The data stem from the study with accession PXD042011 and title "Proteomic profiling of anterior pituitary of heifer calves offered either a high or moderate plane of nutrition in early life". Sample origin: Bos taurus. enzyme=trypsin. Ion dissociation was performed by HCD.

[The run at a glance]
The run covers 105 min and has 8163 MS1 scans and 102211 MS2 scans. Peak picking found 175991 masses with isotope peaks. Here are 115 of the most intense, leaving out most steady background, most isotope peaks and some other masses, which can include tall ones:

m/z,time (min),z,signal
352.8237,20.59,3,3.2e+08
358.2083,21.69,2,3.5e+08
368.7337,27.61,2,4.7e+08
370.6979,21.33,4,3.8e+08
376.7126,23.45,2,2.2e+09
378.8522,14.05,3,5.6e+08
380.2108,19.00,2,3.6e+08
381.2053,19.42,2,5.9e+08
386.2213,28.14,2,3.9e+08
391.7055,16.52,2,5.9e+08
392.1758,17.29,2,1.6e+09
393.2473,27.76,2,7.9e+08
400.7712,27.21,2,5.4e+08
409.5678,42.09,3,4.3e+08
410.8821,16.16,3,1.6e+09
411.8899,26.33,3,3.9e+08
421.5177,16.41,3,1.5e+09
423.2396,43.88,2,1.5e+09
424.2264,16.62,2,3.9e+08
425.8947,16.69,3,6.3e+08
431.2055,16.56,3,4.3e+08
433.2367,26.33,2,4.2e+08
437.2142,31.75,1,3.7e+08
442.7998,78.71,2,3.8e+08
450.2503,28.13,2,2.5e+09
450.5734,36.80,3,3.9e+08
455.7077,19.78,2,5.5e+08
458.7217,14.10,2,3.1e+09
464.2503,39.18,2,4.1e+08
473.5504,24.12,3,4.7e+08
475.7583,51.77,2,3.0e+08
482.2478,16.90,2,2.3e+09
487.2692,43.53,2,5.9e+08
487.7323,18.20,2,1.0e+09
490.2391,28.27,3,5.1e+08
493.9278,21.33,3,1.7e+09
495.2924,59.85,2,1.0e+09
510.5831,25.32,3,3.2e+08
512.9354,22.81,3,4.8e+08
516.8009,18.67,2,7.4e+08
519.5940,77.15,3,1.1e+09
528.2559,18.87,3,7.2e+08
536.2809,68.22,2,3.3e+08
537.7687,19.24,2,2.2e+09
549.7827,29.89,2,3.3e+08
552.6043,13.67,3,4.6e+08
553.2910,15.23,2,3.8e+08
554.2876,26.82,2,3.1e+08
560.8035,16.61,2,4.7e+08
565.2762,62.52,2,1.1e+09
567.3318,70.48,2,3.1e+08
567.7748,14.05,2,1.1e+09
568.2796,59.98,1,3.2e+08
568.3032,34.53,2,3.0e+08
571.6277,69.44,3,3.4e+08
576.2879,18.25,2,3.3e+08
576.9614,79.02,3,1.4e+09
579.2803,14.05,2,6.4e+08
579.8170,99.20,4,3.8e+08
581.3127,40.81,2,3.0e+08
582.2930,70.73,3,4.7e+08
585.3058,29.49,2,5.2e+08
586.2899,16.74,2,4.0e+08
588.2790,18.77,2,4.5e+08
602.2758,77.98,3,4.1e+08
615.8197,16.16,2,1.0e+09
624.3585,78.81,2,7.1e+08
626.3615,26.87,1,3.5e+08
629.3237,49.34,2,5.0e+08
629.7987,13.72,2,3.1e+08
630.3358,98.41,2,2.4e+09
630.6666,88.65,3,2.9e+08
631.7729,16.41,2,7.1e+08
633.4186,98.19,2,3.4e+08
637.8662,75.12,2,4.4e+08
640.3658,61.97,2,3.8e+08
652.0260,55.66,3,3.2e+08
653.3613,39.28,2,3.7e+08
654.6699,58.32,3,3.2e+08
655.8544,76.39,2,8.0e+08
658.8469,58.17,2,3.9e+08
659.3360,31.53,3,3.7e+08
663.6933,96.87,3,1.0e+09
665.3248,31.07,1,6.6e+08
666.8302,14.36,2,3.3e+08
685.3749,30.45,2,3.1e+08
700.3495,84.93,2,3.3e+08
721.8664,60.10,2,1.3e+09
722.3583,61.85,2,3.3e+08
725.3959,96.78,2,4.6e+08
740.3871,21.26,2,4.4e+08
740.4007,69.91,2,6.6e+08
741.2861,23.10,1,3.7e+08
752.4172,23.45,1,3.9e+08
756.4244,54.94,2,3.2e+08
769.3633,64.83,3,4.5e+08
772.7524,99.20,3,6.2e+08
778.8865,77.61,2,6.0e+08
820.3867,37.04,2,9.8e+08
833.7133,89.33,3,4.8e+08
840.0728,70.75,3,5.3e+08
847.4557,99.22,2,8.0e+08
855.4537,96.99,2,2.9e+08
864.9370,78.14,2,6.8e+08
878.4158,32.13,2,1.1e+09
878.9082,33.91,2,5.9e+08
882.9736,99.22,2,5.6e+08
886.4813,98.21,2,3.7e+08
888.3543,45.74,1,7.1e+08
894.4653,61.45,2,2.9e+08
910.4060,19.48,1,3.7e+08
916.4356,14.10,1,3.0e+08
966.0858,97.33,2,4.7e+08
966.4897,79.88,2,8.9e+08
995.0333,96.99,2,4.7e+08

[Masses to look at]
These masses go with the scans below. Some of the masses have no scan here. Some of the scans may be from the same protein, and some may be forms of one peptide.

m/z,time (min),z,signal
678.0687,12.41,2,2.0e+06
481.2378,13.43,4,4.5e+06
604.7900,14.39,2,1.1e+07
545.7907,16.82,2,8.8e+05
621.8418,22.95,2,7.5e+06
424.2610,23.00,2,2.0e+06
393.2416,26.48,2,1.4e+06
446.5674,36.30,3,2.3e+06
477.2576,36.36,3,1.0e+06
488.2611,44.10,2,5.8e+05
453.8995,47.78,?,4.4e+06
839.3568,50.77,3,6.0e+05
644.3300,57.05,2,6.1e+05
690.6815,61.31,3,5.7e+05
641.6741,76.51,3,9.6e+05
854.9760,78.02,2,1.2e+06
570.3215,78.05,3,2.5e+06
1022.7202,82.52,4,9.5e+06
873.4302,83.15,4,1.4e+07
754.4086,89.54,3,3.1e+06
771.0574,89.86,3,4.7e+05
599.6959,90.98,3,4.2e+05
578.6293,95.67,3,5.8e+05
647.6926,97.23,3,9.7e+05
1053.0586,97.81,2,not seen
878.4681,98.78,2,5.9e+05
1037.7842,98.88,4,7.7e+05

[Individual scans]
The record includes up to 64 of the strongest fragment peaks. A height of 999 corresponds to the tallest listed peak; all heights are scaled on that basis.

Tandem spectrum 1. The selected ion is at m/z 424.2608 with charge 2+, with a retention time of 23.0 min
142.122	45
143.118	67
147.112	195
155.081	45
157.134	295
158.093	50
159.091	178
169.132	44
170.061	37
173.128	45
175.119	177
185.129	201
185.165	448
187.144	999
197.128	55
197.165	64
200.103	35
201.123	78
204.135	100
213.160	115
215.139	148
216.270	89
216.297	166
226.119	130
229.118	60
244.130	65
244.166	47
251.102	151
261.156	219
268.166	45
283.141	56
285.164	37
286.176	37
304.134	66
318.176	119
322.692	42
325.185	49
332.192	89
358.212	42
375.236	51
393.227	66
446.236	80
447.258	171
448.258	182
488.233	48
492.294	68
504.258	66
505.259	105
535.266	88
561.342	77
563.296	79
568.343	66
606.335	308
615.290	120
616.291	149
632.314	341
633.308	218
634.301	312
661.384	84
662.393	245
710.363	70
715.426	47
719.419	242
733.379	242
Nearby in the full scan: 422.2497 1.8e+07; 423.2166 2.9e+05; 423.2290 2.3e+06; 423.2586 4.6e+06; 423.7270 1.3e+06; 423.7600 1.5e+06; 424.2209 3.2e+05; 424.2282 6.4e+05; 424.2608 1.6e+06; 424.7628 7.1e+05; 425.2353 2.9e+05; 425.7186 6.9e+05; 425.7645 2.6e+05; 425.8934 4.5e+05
What each peak is:
m/z 175.12: y1
m/z 393.23: y3
m/z 492.29: y4
m/z 606.34: y5
m/z 719.42: y6
m/z 158.09: y1-NH3
Rank 1: KLNVAFR
Reliability: 0.90
Source protein: YTH domain-containing family protein (YTHDC1, A0AAA9SXG0)

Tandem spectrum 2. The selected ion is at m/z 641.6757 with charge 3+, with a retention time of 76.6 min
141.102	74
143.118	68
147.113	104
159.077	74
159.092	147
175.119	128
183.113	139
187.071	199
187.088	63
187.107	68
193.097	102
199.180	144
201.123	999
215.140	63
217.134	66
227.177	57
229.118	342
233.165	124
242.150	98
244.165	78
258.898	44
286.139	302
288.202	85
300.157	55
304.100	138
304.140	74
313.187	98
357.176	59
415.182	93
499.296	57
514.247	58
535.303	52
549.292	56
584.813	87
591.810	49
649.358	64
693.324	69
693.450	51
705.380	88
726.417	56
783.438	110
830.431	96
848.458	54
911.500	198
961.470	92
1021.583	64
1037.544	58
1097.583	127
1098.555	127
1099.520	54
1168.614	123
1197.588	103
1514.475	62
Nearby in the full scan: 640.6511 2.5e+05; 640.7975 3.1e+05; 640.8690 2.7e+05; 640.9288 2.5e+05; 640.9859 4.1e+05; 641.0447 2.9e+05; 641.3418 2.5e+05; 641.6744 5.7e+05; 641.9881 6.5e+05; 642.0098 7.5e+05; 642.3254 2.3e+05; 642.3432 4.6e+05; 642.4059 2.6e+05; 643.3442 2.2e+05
What each peak is:
m/z 147.11: y1
m/z 244.17: y2
m/z 499.30: y5
m/z 726.42: y7
m/z 783.44: y8
m/z 911.50: y10
m/z 1097.58: y11
m/z 549.29: y11^2
m/z 1168.61: y12
m/z 584.81: y12^2
m/z 705.38: y14^2
m/z 229.12: b2
m/z 286.14: b3
m/z 415.18: b4
m/z 514.25: b5
m/z 1197.59: b12
m/z 201.12: a2
m/z 159.08: int GT
m/z 187.07: int GE
m/z 242.15: int LQ
m/z 300.16: int LGE
m/z 313.19: int LQA
m/z 159.09: W immonium
Rank 1: DLGEVLQAWGAGARPGTPK
Reliability: 0.99
Source protein: Coiled-coil domain-containing protein 22 (CCDC22, Q1RMI8)

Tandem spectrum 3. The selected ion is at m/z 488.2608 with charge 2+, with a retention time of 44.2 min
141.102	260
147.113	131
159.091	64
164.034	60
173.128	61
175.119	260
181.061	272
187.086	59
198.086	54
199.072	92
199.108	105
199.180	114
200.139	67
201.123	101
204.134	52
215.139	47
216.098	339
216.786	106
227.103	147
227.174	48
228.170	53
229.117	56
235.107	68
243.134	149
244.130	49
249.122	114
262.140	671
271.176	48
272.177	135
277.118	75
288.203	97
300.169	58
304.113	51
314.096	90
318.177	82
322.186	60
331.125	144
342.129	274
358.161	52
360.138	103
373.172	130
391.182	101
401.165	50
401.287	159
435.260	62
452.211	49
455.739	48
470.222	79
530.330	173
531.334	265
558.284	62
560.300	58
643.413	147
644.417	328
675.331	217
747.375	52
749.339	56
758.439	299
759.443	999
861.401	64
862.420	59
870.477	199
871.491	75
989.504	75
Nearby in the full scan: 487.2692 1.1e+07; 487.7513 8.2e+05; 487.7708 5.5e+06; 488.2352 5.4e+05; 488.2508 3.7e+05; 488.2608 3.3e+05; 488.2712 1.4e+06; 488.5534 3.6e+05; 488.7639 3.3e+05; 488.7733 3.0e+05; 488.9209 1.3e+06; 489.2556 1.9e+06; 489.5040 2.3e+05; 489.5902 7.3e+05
What each peak is:
m/z 147.11: y1
m/z 204.13: y2
m/z 749.34: y6
m/z 862.42: y7
m/z 227.17: b2
m/z 199.18: a2
m/z 159.09: W immonium
Rank 1: LLEWTEGK
Reliability: 0.90
Source protein: Cyclin-G-associated kinase (GAK, F1MIB2)

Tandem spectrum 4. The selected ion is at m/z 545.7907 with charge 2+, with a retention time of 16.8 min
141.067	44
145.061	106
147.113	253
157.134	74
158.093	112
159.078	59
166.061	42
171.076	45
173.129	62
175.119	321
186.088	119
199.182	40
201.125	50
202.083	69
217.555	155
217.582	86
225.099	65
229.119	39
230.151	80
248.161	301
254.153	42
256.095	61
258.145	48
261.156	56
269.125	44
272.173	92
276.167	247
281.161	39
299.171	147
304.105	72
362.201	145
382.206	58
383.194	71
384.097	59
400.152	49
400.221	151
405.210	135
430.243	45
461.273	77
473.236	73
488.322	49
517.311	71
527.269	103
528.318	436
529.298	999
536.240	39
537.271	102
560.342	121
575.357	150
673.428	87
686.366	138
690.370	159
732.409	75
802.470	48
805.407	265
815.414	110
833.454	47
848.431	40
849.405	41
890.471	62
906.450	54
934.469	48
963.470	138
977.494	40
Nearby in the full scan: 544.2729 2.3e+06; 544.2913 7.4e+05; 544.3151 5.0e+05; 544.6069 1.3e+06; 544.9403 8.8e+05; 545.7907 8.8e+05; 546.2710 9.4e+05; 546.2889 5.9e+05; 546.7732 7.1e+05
What each peak is:
m/z 147.11: y1
m/z 261.16: y2
m/z 362.20: y3
m/z 461.27: y4
m/z 560.34: y5
m/z 673.43: y6
m/z 802.47: y7
m/z 145.06: b2
m/z 202.08: b3
m/z 400.15: b5-H2O
Rank 1: SGGSEIVVTNK
Reliability: 0.99
Source protein: a variant or close relative of E3 ubiquitin-protein ligase NEDD4-like (NEDD4L, A0A3Q1MJ08)
Likely co-fragmented peptide: LSGTGSAGATIR [z=2] - y1 175.12, b2 201.13, b3 258.15, y5 517.31, y9 833.45, y10 890.47

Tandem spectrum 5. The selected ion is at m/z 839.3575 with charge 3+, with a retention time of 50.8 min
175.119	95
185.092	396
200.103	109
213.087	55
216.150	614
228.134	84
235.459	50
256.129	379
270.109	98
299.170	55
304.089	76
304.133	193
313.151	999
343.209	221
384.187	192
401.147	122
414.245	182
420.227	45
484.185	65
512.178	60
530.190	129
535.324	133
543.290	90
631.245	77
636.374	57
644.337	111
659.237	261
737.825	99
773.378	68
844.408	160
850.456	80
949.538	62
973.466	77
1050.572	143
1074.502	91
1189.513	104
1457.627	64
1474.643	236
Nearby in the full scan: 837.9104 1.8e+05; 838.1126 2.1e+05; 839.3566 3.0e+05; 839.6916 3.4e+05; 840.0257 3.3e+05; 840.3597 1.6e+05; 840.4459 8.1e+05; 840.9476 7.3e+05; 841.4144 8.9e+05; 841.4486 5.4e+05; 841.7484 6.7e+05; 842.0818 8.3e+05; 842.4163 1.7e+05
What each peak is:
m/z 175.12: y1
m/z 343.21: y3
m/z 414.25: y4
m/z 543.29: y5
m/z 644.34: y6
m/z 773.38: y7
m/z 844.41: y8
m/z 973.47: y9
m/z 1074.50: y10
m/z 1474.64: y14
m/z 737.83: y14^2
m/z 185.09: b2
m/z 256.13: b3
m/z 313.15: b4
m/z 384.19: b5
m/z 1457.63: y14-NH3
m/z 228.13: a3
m/z 200.10: int AAG
m/z 213.09: int PD
m/z 270.11: int PDG
m/z 401.15: int PDGM
m/z 530.19: int PDGME
m/z 659.24: int PDGMEE
Rank 1: [Acetyl]-AAAGAPDGMEEPGMDTEAETEAPAR
Reliability: 0.99
Source protein: Ubiquitin domain-containing protein UBFD1 (UBFD1, A0AAA9TAT3)

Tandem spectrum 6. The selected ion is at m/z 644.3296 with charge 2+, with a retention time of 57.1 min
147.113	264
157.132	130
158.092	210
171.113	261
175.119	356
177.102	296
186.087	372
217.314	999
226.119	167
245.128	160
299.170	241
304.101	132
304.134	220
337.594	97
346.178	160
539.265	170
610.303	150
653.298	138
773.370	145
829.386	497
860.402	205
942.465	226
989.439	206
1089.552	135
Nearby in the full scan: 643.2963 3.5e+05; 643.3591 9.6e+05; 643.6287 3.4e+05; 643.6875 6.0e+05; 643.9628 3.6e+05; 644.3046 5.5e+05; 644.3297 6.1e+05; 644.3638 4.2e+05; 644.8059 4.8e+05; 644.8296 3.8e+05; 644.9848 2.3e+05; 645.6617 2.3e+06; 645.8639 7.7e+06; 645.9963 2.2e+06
What each peak is:
m/z 175.12: y1
m/z 829.39: y7
m/z 942.47: y8
m/z 1089.55: y9
m/z 346.18: b3
m/z 158.09: y1-NH3
m/z 610.30: y5-NH3
m/z 171.11: a2
Rank 1: TPFLSDMAHIR
Reliability: 0.90
Source protein: 5'-nucleotidase domain containing 2 (NT5DC2, A0AAA9TTU7)
Likely co-fragmented peptide: NALESYAFNMK [z=2] - y1 147.11, b2 186.09, b3 299.17, y4 539.27, y6 773.37, y7 860.40, y8 989.44

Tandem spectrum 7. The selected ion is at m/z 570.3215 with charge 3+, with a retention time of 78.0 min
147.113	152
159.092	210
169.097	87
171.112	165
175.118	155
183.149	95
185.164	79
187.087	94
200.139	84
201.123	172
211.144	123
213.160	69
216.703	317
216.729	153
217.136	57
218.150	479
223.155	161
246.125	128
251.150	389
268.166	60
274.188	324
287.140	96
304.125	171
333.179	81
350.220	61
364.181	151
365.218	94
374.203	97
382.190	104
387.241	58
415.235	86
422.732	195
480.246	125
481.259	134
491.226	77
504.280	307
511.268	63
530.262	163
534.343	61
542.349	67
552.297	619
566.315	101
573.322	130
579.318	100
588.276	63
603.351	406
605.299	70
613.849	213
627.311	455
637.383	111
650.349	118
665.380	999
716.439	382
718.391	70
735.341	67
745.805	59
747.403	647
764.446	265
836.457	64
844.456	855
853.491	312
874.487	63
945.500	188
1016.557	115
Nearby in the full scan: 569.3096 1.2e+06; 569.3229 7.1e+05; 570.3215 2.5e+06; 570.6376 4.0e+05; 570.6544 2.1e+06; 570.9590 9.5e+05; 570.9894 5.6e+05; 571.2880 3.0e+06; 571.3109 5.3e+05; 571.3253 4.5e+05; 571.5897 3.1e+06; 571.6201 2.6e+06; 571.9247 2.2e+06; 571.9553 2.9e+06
What each peak is:
m/z 147.11: y1
m/z 218.15: y2
m/z 333.18: y3
m/z 480.25: y4
m/z 579.32: y5
m/z 650.35: y6
m/z 747.40: y7
m/z 374.20: y7^2
m/z 844.46: y8
m/z 422.73: y8^2
m/z 945.50: y9
m/z 251.15: b2
m/z 382.19: b3
m/z 481.26: b4
m/z 552.30: b5
m/z 665.38: b6
m/z 764.45: b7
m/z 200.14: y2-H2O
m/z 201.12: y2-NH3
m/z 364.18: b3-H2O
m/z 223.16: a2
m/z 637.38: a6
m/z 169.10: int PA
m/z 171.11: int VA
m/z 185.16: int LV-CO
m/z 213.16: int LV
m/z 268.17: int PAV
m/z 365.22: int PPAV
m/z 415.24: int LMVA
m/z 530.26: int PAVFD
m/z 627.31: int PPAVFD
Rank 1: HLMVALVTPPAVFDAK
Reliability: 0.99
Source protein: Annexin A3 (ANXA3, Q3SWX7)

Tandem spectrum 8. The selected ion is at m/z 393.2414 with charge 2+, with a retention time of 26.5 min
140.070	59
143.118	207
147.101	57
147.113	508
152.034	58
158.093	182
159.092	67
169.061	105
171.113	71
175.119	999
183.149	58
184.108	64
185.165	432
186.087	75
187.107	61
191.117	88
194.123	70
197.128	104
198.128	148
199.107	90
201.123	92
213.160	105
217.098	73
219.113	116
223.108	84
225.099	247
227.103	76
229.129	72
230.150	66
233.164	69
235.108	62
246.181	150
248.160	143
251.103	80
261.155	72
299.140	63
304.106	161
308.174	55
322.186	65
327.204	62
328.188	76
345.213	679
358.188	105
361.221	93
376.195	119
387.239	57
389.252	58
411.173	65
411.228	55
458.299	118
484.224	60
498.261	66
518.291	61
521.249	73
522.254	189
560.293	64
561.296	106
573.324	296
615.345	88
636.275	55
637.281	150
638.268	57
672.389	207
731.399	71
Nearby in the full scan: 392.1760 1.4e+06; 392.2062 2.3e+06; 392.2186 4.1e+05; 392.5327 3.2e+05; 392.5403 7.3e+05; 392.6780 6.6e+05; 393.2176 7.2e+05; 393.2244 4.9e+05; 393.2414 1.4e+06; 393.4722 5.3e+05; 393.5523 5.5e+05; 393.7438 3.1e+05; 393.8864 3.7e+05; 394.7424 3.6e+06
What each peak is:
m/z 147.11: y1
m/z 248.16: y2
m/z 345.21: y3
m/z 458.30: y4
m/z 573.32: y5
m/z 672.39: y6
m/z 213.16: b2
m/z 328.19: b3
m/z 230.15: y2-H2O
m/z 327.20: y3-H2O
m/z 185.17: a2
Rank 1: IVDIPTK
Reliability: 0.95
Other candidates: LVDIPTK 0.05
The I/L forms fit the peaks equally well.
Source protein: 2-phosphoxylose phosphatase 1 (PXYLP1, A0A3Q1LL03)

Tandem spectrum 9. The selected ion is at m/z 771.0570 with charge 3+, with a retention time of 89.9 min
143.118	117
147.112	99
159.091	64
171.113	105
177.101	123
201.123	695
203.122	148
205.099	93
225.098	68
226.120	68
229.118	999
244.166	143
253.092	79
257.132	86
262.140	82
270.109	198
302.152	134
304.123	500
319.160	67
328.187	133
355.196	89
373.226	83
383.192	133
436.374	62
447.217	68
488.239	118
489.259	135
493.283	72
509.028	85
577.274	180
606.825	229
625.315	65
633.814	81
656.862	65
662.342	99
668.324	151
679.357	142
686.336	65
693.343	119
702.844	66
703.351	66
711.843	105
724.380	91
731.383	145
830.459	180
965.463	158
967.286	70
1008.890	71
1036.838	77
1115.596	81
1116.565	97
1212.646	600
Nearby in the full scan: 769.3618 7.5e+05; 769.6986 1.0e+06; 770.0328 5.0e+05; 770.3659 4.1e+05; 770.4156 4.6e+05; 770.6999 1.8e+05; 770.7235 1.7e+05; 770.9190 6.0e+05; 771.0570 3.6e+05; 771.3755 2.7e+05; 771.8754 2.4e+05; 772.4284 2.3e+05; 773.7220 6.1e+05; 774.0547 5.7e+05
What each peak is: no ion series assigned
Rank 1: no confident match

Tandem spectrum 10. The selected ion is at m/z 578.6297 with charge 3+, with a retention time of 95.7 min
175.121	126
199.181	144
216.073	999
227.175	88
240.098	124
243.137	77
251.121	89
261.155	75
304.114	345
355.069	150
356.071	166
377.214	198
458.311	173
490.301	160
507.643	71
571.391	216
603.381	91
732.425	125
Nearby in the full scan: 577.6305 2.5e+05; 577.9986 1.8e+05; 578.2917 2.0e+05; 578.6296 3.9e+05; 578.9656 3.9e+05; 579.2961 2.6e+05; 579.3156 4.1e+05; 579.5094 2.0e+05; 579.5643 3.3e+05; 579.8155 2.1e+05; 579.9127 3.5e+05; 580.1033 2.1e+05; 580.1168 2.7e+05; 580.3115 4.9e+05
What each peak is:
m/z 175.12: y1
m/z 377.21: y3
m/z 490.30: y4
m/z 603.38: y5
m/z 732.43: y6
Rank 1: GMGTNEDALIEILTTR
Reliability: 0.90
Source protein: Annexin A3 (ANXA3, Q3SWX7)

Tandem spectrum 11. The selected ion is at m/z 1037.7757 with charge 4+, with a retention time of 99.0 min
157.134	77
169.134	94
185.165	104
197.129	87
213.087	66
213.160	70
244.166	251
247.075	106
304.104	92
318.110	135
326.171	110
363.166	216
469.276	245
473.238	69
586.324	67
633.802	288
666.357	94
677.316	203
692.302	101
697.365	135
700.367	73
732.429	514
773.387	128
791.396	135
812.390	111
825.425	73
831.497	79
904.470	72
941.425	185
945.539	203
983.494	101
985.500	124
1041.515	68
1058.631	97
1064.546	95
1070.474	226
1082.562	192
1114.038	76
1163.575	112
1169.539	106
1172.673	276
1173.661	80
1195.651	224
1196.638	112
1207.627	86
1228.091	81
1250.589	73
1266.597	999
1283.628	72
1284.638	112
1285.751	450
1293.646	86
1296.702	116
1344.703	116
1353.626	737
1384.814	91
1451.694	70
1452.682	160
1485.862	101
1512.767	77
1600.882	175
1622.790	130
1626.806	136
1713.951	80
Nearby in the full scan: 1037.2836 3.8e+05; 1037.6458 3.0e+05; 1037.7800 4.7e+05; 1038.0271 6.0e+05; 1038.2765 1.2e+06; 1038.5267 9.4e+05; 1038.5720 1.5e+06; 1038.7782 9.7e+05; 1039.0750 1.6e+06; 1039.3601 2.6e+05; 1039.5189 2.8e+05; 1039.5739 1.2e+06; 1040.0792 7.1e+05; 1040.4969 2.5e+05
What each peak is:
m/z 244.17: y2
m/z 469.28: y4
m/z 697.37: y6
m/z 812.39: y7
m/z 941.43: y8
m/z 1070.47: y9
m/z 1169.54: y10
m/z 1266.60: y11
m/z 633.80: y11^2
m/z 1353.63: y12
m/z 677.32: y12^2
m/z 1452.68: y13
m/z 1622.79: y15
m/z 825.43: b7
m/z 983.49: b9
m/z 1082.56: b10
m/z 1195.65: b11
m/z 1296.70: b12
m/z 1512.77: b14
m/z 1626.81: b15
m/z 1064.55: b10-H2O
m/z 1041.52: b19-NH3^2
m/z 157.13: a2
m/z 169.13: int PV-CO
m/z 185.17: int VL-CO
m/z 197.13: int PV
m/z 213.09: int PD
m/z 213.16: int VL
m/z 326.17: int PDL
m/z 473.24: int PDLF
m/z 586.32: int PDLFI
m/z 700.37: int PDLFIN
Rank 1: ALNEFHLGTVLTTDNPDLFINSIGLVSPVEEDNNPQPK
Reliability: 0.99
Source protein: Prenylcysteine oxidase 1 (PCYOX1, F1N2K1)
Likely co-fragmented peptide: AYQIDTVINLNVPFEVIK [z=2] - b3 363.17, y6 732.43, b7 791.40, y7 831.50, b8 904.47, y8 945.54, y10 1172.67, y11 1285.75, y12 1384.81, y13 1485.86, y14 1600.88

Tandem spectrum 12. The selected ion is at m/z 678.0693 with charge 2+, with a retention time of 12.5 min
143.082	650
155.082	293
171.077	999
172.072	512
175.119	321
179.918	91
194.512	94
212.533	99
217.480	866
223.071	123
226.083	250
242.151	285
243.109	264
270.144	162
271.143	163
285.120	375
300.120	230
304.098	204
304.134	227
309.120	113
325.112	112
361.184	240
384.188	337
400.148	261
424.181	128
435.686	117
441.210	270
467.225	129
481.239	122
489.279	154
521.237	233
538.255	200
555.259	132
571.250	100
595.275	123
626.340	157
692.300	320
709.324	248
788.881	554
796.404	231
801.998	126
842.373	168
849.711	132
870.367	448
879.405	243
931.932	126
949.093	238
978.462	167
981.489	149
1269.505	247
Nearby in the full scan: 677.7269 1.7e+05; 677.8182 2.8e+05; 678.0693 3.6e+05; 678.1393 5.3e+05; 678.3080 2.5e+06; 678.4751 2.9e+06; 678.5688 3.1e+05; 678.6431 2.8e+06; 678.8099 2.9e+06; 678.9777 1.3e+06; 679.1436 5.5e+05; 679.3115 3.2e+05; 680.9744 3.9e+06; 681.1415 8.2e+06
What each peak is: no ion series assigned
Rank 1: no peptide assigned

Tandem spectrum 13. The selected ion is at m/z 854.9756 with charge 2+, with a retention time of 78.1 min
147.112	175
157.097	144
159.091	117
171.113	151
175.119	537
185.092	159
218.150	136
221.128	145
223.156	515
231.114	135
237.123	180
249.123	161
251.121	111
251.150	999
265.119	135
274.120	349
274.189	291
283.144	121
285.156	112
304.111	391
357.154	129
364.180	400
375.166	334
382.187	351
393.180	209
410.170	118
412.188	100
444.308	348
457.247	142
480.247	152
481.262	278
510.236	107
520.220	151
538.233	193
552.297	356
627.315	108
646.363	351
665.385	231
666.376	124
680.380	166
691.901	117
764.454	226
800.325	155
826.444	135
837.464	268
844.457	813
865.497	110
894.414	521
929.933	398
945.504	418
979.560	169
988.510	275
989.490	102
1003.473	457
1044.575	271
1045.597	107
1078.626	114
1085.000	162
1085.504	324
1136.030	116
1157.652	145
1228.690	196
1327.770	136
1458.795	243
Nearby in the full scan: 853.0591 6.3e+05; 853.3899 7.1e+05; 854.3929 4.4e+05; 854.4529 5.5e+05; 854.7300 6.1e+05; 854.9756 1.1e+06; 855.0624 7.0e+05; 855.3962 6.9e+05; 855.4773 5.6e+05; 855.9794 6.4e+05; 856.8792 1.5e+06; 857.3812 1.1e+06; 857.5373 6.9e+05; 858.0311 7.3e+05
Same neutral mass as scan 7, in a different charge state and at about the same time. The peaks in common include scan 7's b5, b6, b7, y1, y2, y4, y8 and y9.
What each peak is:
m/z 147.11: y1
m/z 218.15: y2
m/z 480.25: y4
m/z 844.46: y8
m/z 945.50: y9
m/z 1044.58: y10
m/z 1157.65: y11
m/z 1228.69: y12
m/z 1327.77: y13
m/z 1458.80: y14
m/z 251.15: b2
m/z 382.19: b3
m/z 481.26: b4
m/z 552.30: b5
m/z 665.39: b6
m/z 764.45: b7
m/z 865.50: b8
m/z 826.44: y8-H2O
m/z 364.18: b3-H2O
m/z 223.16: a2
m/z 171.11: int VA
m/z 627.32: int PPAVFD
Rank 1: HLMVALVTPPAVFDAK
Reliability: 0.99
Source protein: Annexin A3 (ANXA3, Q3SWX7)

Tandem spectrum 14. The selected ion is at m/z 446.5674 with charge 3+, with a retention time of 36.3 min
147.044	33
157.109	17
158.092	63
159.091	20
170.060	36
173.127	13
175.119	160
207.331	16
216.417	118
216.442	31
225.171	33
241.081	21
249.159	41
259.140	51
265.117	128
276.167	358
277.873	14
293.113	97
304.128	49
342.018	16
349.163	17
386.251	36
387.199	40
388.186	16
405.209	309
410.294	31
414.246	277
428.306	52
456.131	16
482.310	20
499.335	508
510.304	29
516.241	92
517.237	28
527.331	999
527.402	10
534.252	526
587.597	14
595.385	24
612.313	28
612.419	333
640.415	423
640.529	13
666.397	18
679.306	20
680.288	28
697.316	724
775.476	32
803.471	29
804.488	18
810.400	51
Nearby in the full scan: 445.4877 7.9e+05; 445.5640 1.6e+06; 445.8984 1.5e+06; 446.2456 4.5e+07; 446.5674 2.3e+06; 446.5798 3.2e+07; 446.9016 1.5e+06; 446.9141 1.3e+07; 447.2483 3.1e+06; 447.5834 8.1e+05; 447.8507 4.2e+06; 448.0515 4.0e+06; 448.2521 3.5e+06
What each peak is:
m/z 405.21: y3
m/z 534.25: y4
m/z 697.32: y5
m/z 349.16: y5^2
m/z 158.09: b3^2
m/z 414.25: b4
m/z 527.33: b5
m/z 387.20: y3-H2O
m/z 388.19: y3-NH3
m/z 516.24: y4-H2O
m/z 517.24: y4-NH3
m/z 679.31: y5-H2O
m/z 680.29: y5-NH3
m/z 510.30: b5-NH3
m/z 386.25: a4
m/z 499.34: a5
m/z 241.08: int EE[Dehydrated]
m/z 265.12: int YE-CO
m/z 293.11: int YE
Rank 1: SARVINYEE[Dehydrated]FK
Reliability: 0.65
Source protein: Tubulin polymerization-promoting protein family member 3 (TPPP3, Q3ZCC8), if the peptide is right

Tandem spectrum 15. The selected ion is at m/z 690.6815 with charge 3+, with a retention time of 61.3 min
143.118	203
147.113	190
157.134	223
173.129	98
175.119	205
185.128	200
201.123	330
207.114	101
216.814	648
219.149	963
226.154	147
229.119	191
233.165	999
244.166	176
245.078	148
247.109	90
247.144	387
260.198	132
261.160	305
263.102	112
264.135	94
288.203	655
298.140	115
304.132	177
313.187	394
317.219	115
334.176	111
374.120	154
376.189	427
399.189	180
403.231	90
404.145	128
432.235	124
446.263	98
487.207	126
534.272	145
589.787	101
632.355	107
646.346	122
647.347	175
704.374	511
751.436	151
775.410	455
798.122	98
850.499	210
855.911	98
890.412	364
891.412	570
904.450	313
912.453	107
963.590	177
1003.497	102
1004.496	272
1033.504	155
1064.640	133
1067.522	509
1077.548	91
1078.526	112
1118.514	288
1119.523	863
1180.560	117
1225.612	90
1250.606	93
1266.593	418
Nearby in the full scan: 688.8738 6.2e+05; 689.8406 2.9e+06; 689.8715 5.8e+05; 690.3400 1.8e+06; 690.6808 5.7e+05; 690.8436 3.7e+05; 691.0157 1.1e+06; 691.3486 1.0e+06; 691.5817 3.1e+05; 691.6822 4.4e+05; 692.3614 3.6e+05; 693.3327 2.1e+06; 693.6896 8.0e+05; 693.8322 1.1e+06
What each peak is:
m/z 147.11: y1
m/z 260.20: y2
m/z 1077.55: y9
m/z 855.91: y14^2
m/z 912.45: y15^2
m/z 247.14: b2
m/z 1003.50: y8-NH3
m/z 219.15: a2
Rank 1: FVIDEELFGQTHQHELK
Reliability: 0.90
Source protein: a variant or close relative of E3 ubiquitin-protein ligase NEDD4-like (NEDD4L, A0A3Q1MJ08)
Likely co-fragmented peptide: IFDIDEAEEGIK [z=2] - b2 261.16, y3 317.22, b3 376.19, y4 446.26, y6 646.35, y8 890.41

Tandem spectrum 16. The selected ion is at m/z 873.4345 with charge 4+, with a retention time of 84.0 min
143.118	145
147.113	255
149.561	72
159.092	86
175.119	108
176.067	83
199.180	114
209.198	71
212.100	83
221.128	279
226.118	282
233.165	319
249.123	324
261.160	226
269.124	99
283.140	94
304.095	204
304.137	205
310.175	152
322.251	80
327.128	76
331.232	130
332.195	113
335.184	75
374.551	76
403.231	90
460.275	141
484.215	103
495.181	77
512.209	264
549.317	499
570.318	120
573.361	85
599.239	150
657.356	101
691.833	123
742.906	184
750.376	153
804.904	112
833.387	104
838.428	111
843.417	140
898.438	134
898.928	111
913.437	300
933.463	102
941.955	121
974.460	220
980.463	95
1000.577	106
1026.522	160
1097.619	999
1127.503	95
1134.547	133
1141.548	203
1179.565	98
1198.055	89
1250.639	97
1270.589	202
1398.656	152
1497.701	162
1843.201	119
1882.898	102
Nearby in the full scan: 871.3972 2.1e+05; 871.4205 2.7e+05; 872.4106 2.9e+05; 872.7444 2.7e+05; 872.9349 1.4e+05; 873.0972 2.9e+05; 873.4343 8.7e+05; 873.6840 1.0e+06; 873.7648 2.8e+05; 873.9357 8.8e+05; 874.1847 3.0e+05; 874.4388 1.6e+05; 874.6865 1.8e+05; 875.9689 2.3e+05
What each peak is:
m/z 147.11: y1
m/z 331.23: y3
m/z 460.28: y4
m/z 573.36: y5
m/z 1000.58: y9
m/z 1097.62: y10
m/z 549.32: y10^2
m/z 804.90: y16^2
m/z 1134.55: b11
m/z 898.44: b16^2
m/z 1882.90: b17
m/z 941.96: b17^2
m/z 833.39: b15-NH3^2
m/z 269.12: int PNG
m/z 283.14: int PQG
m/z 512.21: int PNGGGE
m/z 159.09: W immonium
Rank 1: FNGGGHINHSIFWTNLSPNGGGEPQGELLEAIK
Reliability: 0.90
Source protein: Superoxide dismutase [Mn], mitochondrial (SOD2, P41976)

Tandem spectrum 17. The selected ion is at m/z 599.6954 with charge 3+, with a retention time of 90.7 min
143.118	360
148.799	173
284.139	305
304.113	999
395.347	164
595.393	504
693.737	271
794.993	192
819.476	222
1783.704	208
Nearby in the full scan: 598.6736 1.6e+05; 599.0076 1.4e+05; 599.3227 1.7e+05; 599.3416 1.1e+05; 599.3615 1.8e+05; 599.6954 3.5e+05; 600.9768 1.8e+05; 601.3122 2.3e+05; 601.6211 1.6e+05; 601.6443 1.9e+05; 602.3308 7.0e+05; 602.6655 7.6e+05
What each peak is:
m/z 595.39: y5
m/z 819.48: b7
Rank 1: IRDHLALPWVPPLLR picked at isotope +1
Reliability: 0.60
Source protein: Coiled-coil domain-containing protein 22 (CCDC22, Q1RMI8), if the peptide is right

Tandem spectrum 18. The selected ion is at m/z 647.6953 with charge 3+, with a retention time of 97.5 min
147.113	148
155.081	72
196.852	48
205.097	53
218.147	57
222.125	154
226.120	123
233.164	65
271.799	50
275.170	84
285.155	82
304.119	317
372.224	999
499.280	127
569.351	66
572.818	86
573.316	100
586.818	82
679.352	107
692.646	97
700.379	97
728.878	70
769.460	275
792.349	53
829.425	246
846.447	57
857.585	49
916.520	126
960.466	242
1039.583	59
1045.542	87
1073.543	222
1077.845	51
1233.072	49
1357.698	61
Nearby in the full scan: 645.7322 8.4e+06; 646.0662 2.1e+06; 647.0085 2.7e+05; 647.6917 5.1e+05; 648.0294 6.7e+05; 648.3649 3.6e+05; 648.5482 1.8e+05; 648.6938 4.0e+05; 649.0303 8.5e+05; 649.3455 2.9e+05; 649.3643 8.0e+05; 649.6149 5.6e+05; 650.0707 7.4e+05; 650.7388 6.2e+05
What each peak is:
m/z 147.11: y1
m/z 218.15: y2
m/z 275.17: y3
m/z 372.22: y4
m/z 769.46: y8
m/z 569.35: b5
m/z 700.38: b6
m/z 829.43: b7
m/z 960.47: b8
m/z 1073.54: b9
m/z 586.82: b10^2
m/z 1357.70: b12
m/z 679.35: b12^2
m/z 728.88: b13^2
m/z 155.08: int PG
m/z 226.12: int PGA
m/z 285.16: int VGQ
Rank 1: RLLEGMEMIVGQVIPGAK
Reliability: 0.75

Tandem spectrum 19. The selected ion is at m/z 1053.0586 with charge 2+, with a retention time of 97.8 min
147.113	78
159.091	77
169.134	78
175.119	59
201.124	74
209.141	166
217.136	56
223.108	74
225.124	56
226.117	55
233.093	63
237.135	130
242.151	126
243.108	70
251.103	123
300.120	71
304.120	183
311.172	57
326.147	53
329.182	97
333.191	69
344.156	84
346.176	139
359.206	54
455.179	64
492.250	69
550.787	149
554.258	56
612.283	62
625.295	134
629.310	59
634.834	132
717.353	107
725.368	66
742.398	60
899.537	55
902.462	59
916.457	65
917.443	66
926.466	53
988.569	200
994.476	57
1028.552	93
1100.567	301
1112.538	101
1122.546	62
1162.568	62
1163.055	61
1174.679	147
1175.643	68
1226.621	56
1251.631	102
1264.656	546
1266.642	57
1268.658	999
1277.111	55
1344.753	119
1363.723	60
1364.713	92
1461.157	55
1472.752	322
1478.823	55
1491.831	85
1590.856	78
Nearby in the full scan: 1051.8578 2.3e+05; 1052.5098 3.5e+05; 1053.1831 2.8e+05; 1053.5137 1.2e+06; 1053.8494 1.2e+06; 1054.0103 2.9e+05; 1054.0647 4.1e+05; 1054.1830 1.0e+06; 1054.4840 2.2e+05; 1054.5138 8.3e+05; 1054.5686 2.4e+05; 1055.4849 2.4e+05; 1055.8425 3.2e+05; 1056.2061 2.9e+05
What each peak is:
m/z 147.11: y1
m/z 333.19: y2
m/z 625.30: y4
m/z 926.47: y7
m/z 1264.66: y10
m/z 1363.72: y11
m/z 1590.86: y13
m/z 629.31: b6
m/z 742.40: b7
m/z 916.46: y15-H2O^2
m/z 612.28: b6-NH3
m/z 725.37: b7-NH3
m/z 159.09: W immonium
Rank 1: LAAC[Carbamidomethyl]VNLVPQITSIYEWK
Reliability: 0.90
Source protein: Protein CutA (CUTA, F1N5T0)

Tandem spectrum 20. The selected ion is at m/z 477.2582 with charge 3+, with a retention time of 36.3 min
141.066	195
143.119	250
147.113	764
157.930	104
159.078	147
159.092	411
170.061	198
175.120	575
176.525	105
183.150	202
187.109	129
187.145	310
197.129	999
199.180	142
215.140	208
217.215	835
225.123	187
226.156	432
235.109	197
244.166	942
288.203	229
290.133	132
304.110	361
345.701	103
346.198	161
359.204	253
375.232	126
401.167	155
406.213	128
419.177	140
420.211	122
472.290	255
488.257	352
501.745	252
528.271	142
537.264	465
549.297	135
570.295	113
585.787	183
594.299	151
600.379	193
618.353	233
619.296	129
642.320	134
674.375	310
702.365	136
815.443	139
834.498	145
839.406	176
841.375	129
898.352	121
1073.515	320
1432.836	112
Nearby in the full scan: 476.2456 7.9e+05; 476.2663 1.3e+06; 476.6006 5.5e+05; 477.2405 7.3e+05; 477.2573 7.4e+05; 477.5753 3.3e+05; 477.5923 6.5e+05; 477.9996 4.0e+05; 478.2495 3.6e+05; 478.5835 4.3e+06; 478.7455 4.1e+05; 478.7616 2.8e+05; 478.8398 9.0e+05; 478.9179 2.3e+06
What each peak is:
m/z 147.11: y1
m/z 244.17: y2
m/z 618.35: y10^2
m/z 839.41: b7
m/z 420.21: b7^2
m/z 501.75: b8^2
m/z 1073.52: b9
m/z 537.26: b9^2
m/z 642.32: b11^2
m/z 226.16: y2-H2O
Rank 1: HGDRYPLYAIPK
Reliability: 0.99
Source protein: 2-phosphoxylose phosphatase 1 (PXYLP1, A0A3Q1LL03)

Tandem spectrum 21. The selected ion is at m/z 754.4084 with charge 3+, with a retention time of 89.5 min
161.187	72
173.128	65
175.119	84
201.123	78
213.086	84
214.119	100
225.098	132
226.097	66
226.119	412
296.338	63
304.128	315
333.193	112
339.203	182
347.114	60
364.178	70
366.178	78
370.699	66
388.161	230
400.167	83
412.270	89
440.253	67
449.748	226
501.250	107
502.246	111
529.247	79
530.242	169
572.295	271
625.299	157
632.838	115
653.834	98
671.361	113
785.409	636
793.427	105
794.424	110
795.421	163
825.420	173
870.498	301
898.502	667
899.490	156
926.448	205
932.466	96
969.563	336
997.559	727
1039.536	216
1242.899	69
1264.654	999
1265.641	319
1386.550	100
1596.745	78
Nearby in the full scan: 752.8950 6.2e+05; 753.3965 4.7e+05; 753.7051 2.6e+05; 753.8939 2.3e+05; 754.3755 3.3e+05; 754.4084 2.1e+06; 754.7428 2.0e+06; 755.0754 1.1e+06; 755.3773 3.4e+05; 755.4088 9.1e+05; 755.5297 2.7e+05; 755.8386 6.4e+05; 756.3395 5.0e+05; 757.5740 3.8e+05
Compared with scan 19, the neutral mass is about 156.10 Da heavier. Shared peaks include that scan's y2, y4, y7 and y10. Shifted by that mass: that scan's b6 to 785.41 (b7 here), b7 to 898.50 (b8 here).
What each peak is:
m/z 333.19: y2
m/z 625.30: y4
m/z 825.42: y6
m/z 926.45: y7
m/z 1039.54: y8
m/z 1264.65: y10
m/z 632.84: y10^2
m/z 412.27: b4
m/z 572.30: b5
m/z 671.36: b6
m/z 785.41: b7
m/z 898.50: b8
m/z 449.75: b8^2
m/z 997.56: b9
m/z 870.50: a8
m/z 969.56: a9
m/z 173.13: int SI-CO
m/z 201.12: int SI
m/z 214.12: int VN
m/z 226.12: int PQ
m/z 339.20: int PQI
m/z 440.25: int PQIT
Rank 1: RLAAC[Carbamidomethyl]VNLVPQITSIYEWK
Reliability: 0.99
Source protein: Protein CutA (CUTA, F1N5T0)

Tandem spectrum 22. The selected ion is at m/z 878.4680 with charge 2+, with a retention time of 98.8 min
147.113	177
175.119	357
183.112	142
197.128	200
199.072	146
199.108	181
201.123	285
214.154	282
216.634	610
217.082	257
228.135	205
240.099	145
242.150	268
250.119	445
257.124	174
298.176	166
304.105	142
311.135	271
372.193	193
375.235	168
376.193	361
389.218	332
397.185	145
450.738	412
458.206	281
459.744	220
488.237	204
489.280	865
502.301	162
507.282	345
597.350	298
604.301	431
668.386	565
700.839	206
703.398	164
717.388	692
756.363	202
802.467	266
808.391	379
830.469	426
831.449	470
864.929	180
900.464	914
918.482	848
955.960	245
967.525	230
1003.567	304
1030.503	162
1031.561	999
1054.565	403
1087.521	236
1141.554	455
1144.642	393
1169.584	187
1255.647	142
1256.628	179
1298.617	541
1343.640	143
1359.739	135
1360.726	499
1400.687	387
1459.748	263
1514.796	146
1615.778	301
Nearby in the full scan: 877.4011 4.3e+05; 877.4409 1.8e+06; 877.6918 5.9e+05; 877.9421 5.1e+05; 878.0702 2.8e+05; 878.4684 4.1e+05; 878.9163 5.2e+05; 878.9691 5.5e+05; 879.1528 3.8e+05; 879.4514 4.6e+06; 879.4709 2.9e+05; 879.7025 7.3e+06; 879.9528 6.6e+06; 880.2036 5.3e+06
What each peak is:
m/z 147.11: y1
m/z 1141.55: y10
m/z 1514.80: y13
m/z 242.15: b2
m/z 389.22: b3
m/z 502.30: b4
m/z 372.19: b3-NH3
m/z 214.15: a2
Rank 1: QLFLITNSPFSFVDK
Reliability: 0.75
Other candidates: SLPTM[Oxidation]RETRVHSLGR 0.10
Different peptides fit this precursor.
Source protein: 5'-nucleotidase domain containing 2 (NT5DC2, A0AAA9TTU7), if the peptide is right

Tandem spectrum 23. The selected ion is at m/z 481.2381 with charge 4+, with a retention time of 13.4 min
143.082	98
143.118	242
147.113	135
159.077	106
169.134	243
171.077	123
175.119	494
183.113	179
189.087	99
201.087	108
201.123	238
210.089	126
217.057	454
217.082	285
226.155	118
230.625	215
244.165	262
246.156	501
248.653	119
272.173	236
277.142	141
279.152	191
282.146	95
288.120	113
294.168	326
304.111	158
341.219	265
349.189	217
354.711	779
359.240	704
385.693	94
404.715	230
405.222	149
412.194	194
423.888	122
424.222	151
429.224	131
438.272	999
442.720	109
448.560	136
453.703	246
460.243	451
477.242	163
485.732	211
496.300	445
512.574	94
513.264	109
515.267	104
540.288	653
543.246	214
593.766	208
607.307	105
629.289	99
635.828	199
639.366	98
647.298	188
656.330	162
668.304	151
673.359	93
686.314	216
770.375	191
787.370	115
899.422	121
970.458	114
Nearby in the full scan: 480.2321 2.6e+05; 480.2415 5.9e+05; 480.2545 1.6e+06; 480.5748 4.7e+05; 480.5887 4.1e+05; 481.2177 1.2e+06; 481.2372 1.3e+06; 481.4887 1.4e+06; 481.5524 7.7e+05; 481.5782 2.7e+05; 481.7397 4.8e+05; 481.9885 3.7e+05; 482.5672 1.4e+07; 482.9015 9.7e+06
What each peak is:
m/z 175.12: y1
m/z 246.16: y2
m/z 359.24: y3
m/z 496.30: y4
m/z 248.65: y4^2
m/z 656.33: y5
m/z 770.38: y6
m/z 385.69: y6^2
m/z 899.42: y7
m/z 970.46: y8
m/z 485.73: y8^2
m/z 543.25: y9^2
m/z 593.77: y10^2
m/z 412.19: b4
m/z 540.29: b5
m/z 288.12: int TDA
Rank 1: D[Dehydrated]GTRKPVTDAENC[Carbamidomethyl]HLAR
Reliability: 0.50
Other candidates: DGT[Dehydrated]RKPVTDAENC[Carbamidomethyl]HLAR 0.35
Same sequence; the site is what is uncertain.
Source protein: Serotransferrin (TF, Q29443)

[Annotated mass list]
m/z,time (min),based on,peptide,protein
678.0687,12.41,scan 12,unknown,-
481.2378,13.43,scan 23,D[Dehydrated]GTRKPVTDAENC[Carbamidomethyl]HLAR (site uncertain),TF
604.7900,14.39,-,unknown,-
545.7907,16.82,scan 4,SGGSEIVVTNK,a variant or close relative of NEDD4L
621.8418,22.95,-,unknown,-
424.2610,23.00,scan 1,KLNVAFR,YTHDC1
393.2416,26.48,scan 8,IVDIPTK,PXYLP1
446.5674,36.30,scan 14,SARVINYEE[Dehydrated]FK (uncertain),"TPPP3, if the peptide is right"
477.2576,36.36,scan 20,HGDRYPLYAIPK,PXYLP1
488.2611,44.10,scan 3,LLEWTEGK,GAK
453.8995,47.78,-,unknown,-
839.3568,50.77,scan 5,[Acetyl]-AAAGAPDGMEEPGMDTEAETEAPAR,UBFD1
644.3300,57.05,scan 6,TPFLSDMAHIR,NT5DC2
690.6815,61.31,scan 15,FVIDEELFGQTHQHELK,a variant or close relative of NEDD4L
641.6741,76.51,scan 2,DLGEVLQAWGAGARPGTPK,CCDC22
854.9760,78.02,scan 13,HLMVALVTPPAVFDAK,ANXA3
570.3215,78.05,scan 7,HLMVALVTPPAVFDAK,ANXA3
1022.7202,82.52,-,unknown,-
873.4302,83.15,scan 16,FNGGGHINHSIFWTNLSPNGGGEPQGELLEAIK,SOD2
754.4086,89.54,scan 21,RLAAC[Carbamidomethyl]VNLVPQITSIYEWK,CUTA
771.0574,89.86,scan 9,unknown,-
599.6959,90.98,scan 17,IRDHLALPWVPPLLR picked at isotope +1 (uncertain),"CCDC22, if the peptide is right"
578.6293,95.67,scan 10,GMGTNEDALIEILTTR,ANXA3
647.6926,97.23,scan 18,RLLEGMEMIVGQVIPGAK (uncertain),-
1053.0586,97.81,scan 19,LAAC[Carbamidomethyl]VNLVPQITSIYEWK,CUTA
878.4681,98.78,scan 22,QLFLITNSPFSFVDK (uncertain),"NT5DC2, if the peptide is right"
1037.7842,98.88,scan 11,ALNEFHLGTVLTTDNPDLFINSIGLVSPVEEDNNPQPK,PCYOX1

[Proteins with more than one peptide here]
- Scans 4 and 15: 2 peptides of E3 ubiquitin-protein ligase NEDD4-like (NEDD4L, A0A3Q1MJ08) or of its close relatives.
- Scans 7, 10 and 13: 2 peptides of Annexin A3 (ANXA3, Q3SWX7). These scans cover residues 82-97 and 105-120 of its 323 residues.
- Scans 8 and 20: 2 peptides of 2-phosphoxylose phosphatase 1 (PXYLP1, A0A3Q1LL03). These scans cover residues 97-108 and 281-287 of its 480 residues.
- Scans 19 and 21: 2 peptides of Protein CutA (CUTA, F1N5T0). These scans cover residues 159-177 of its 246 residues.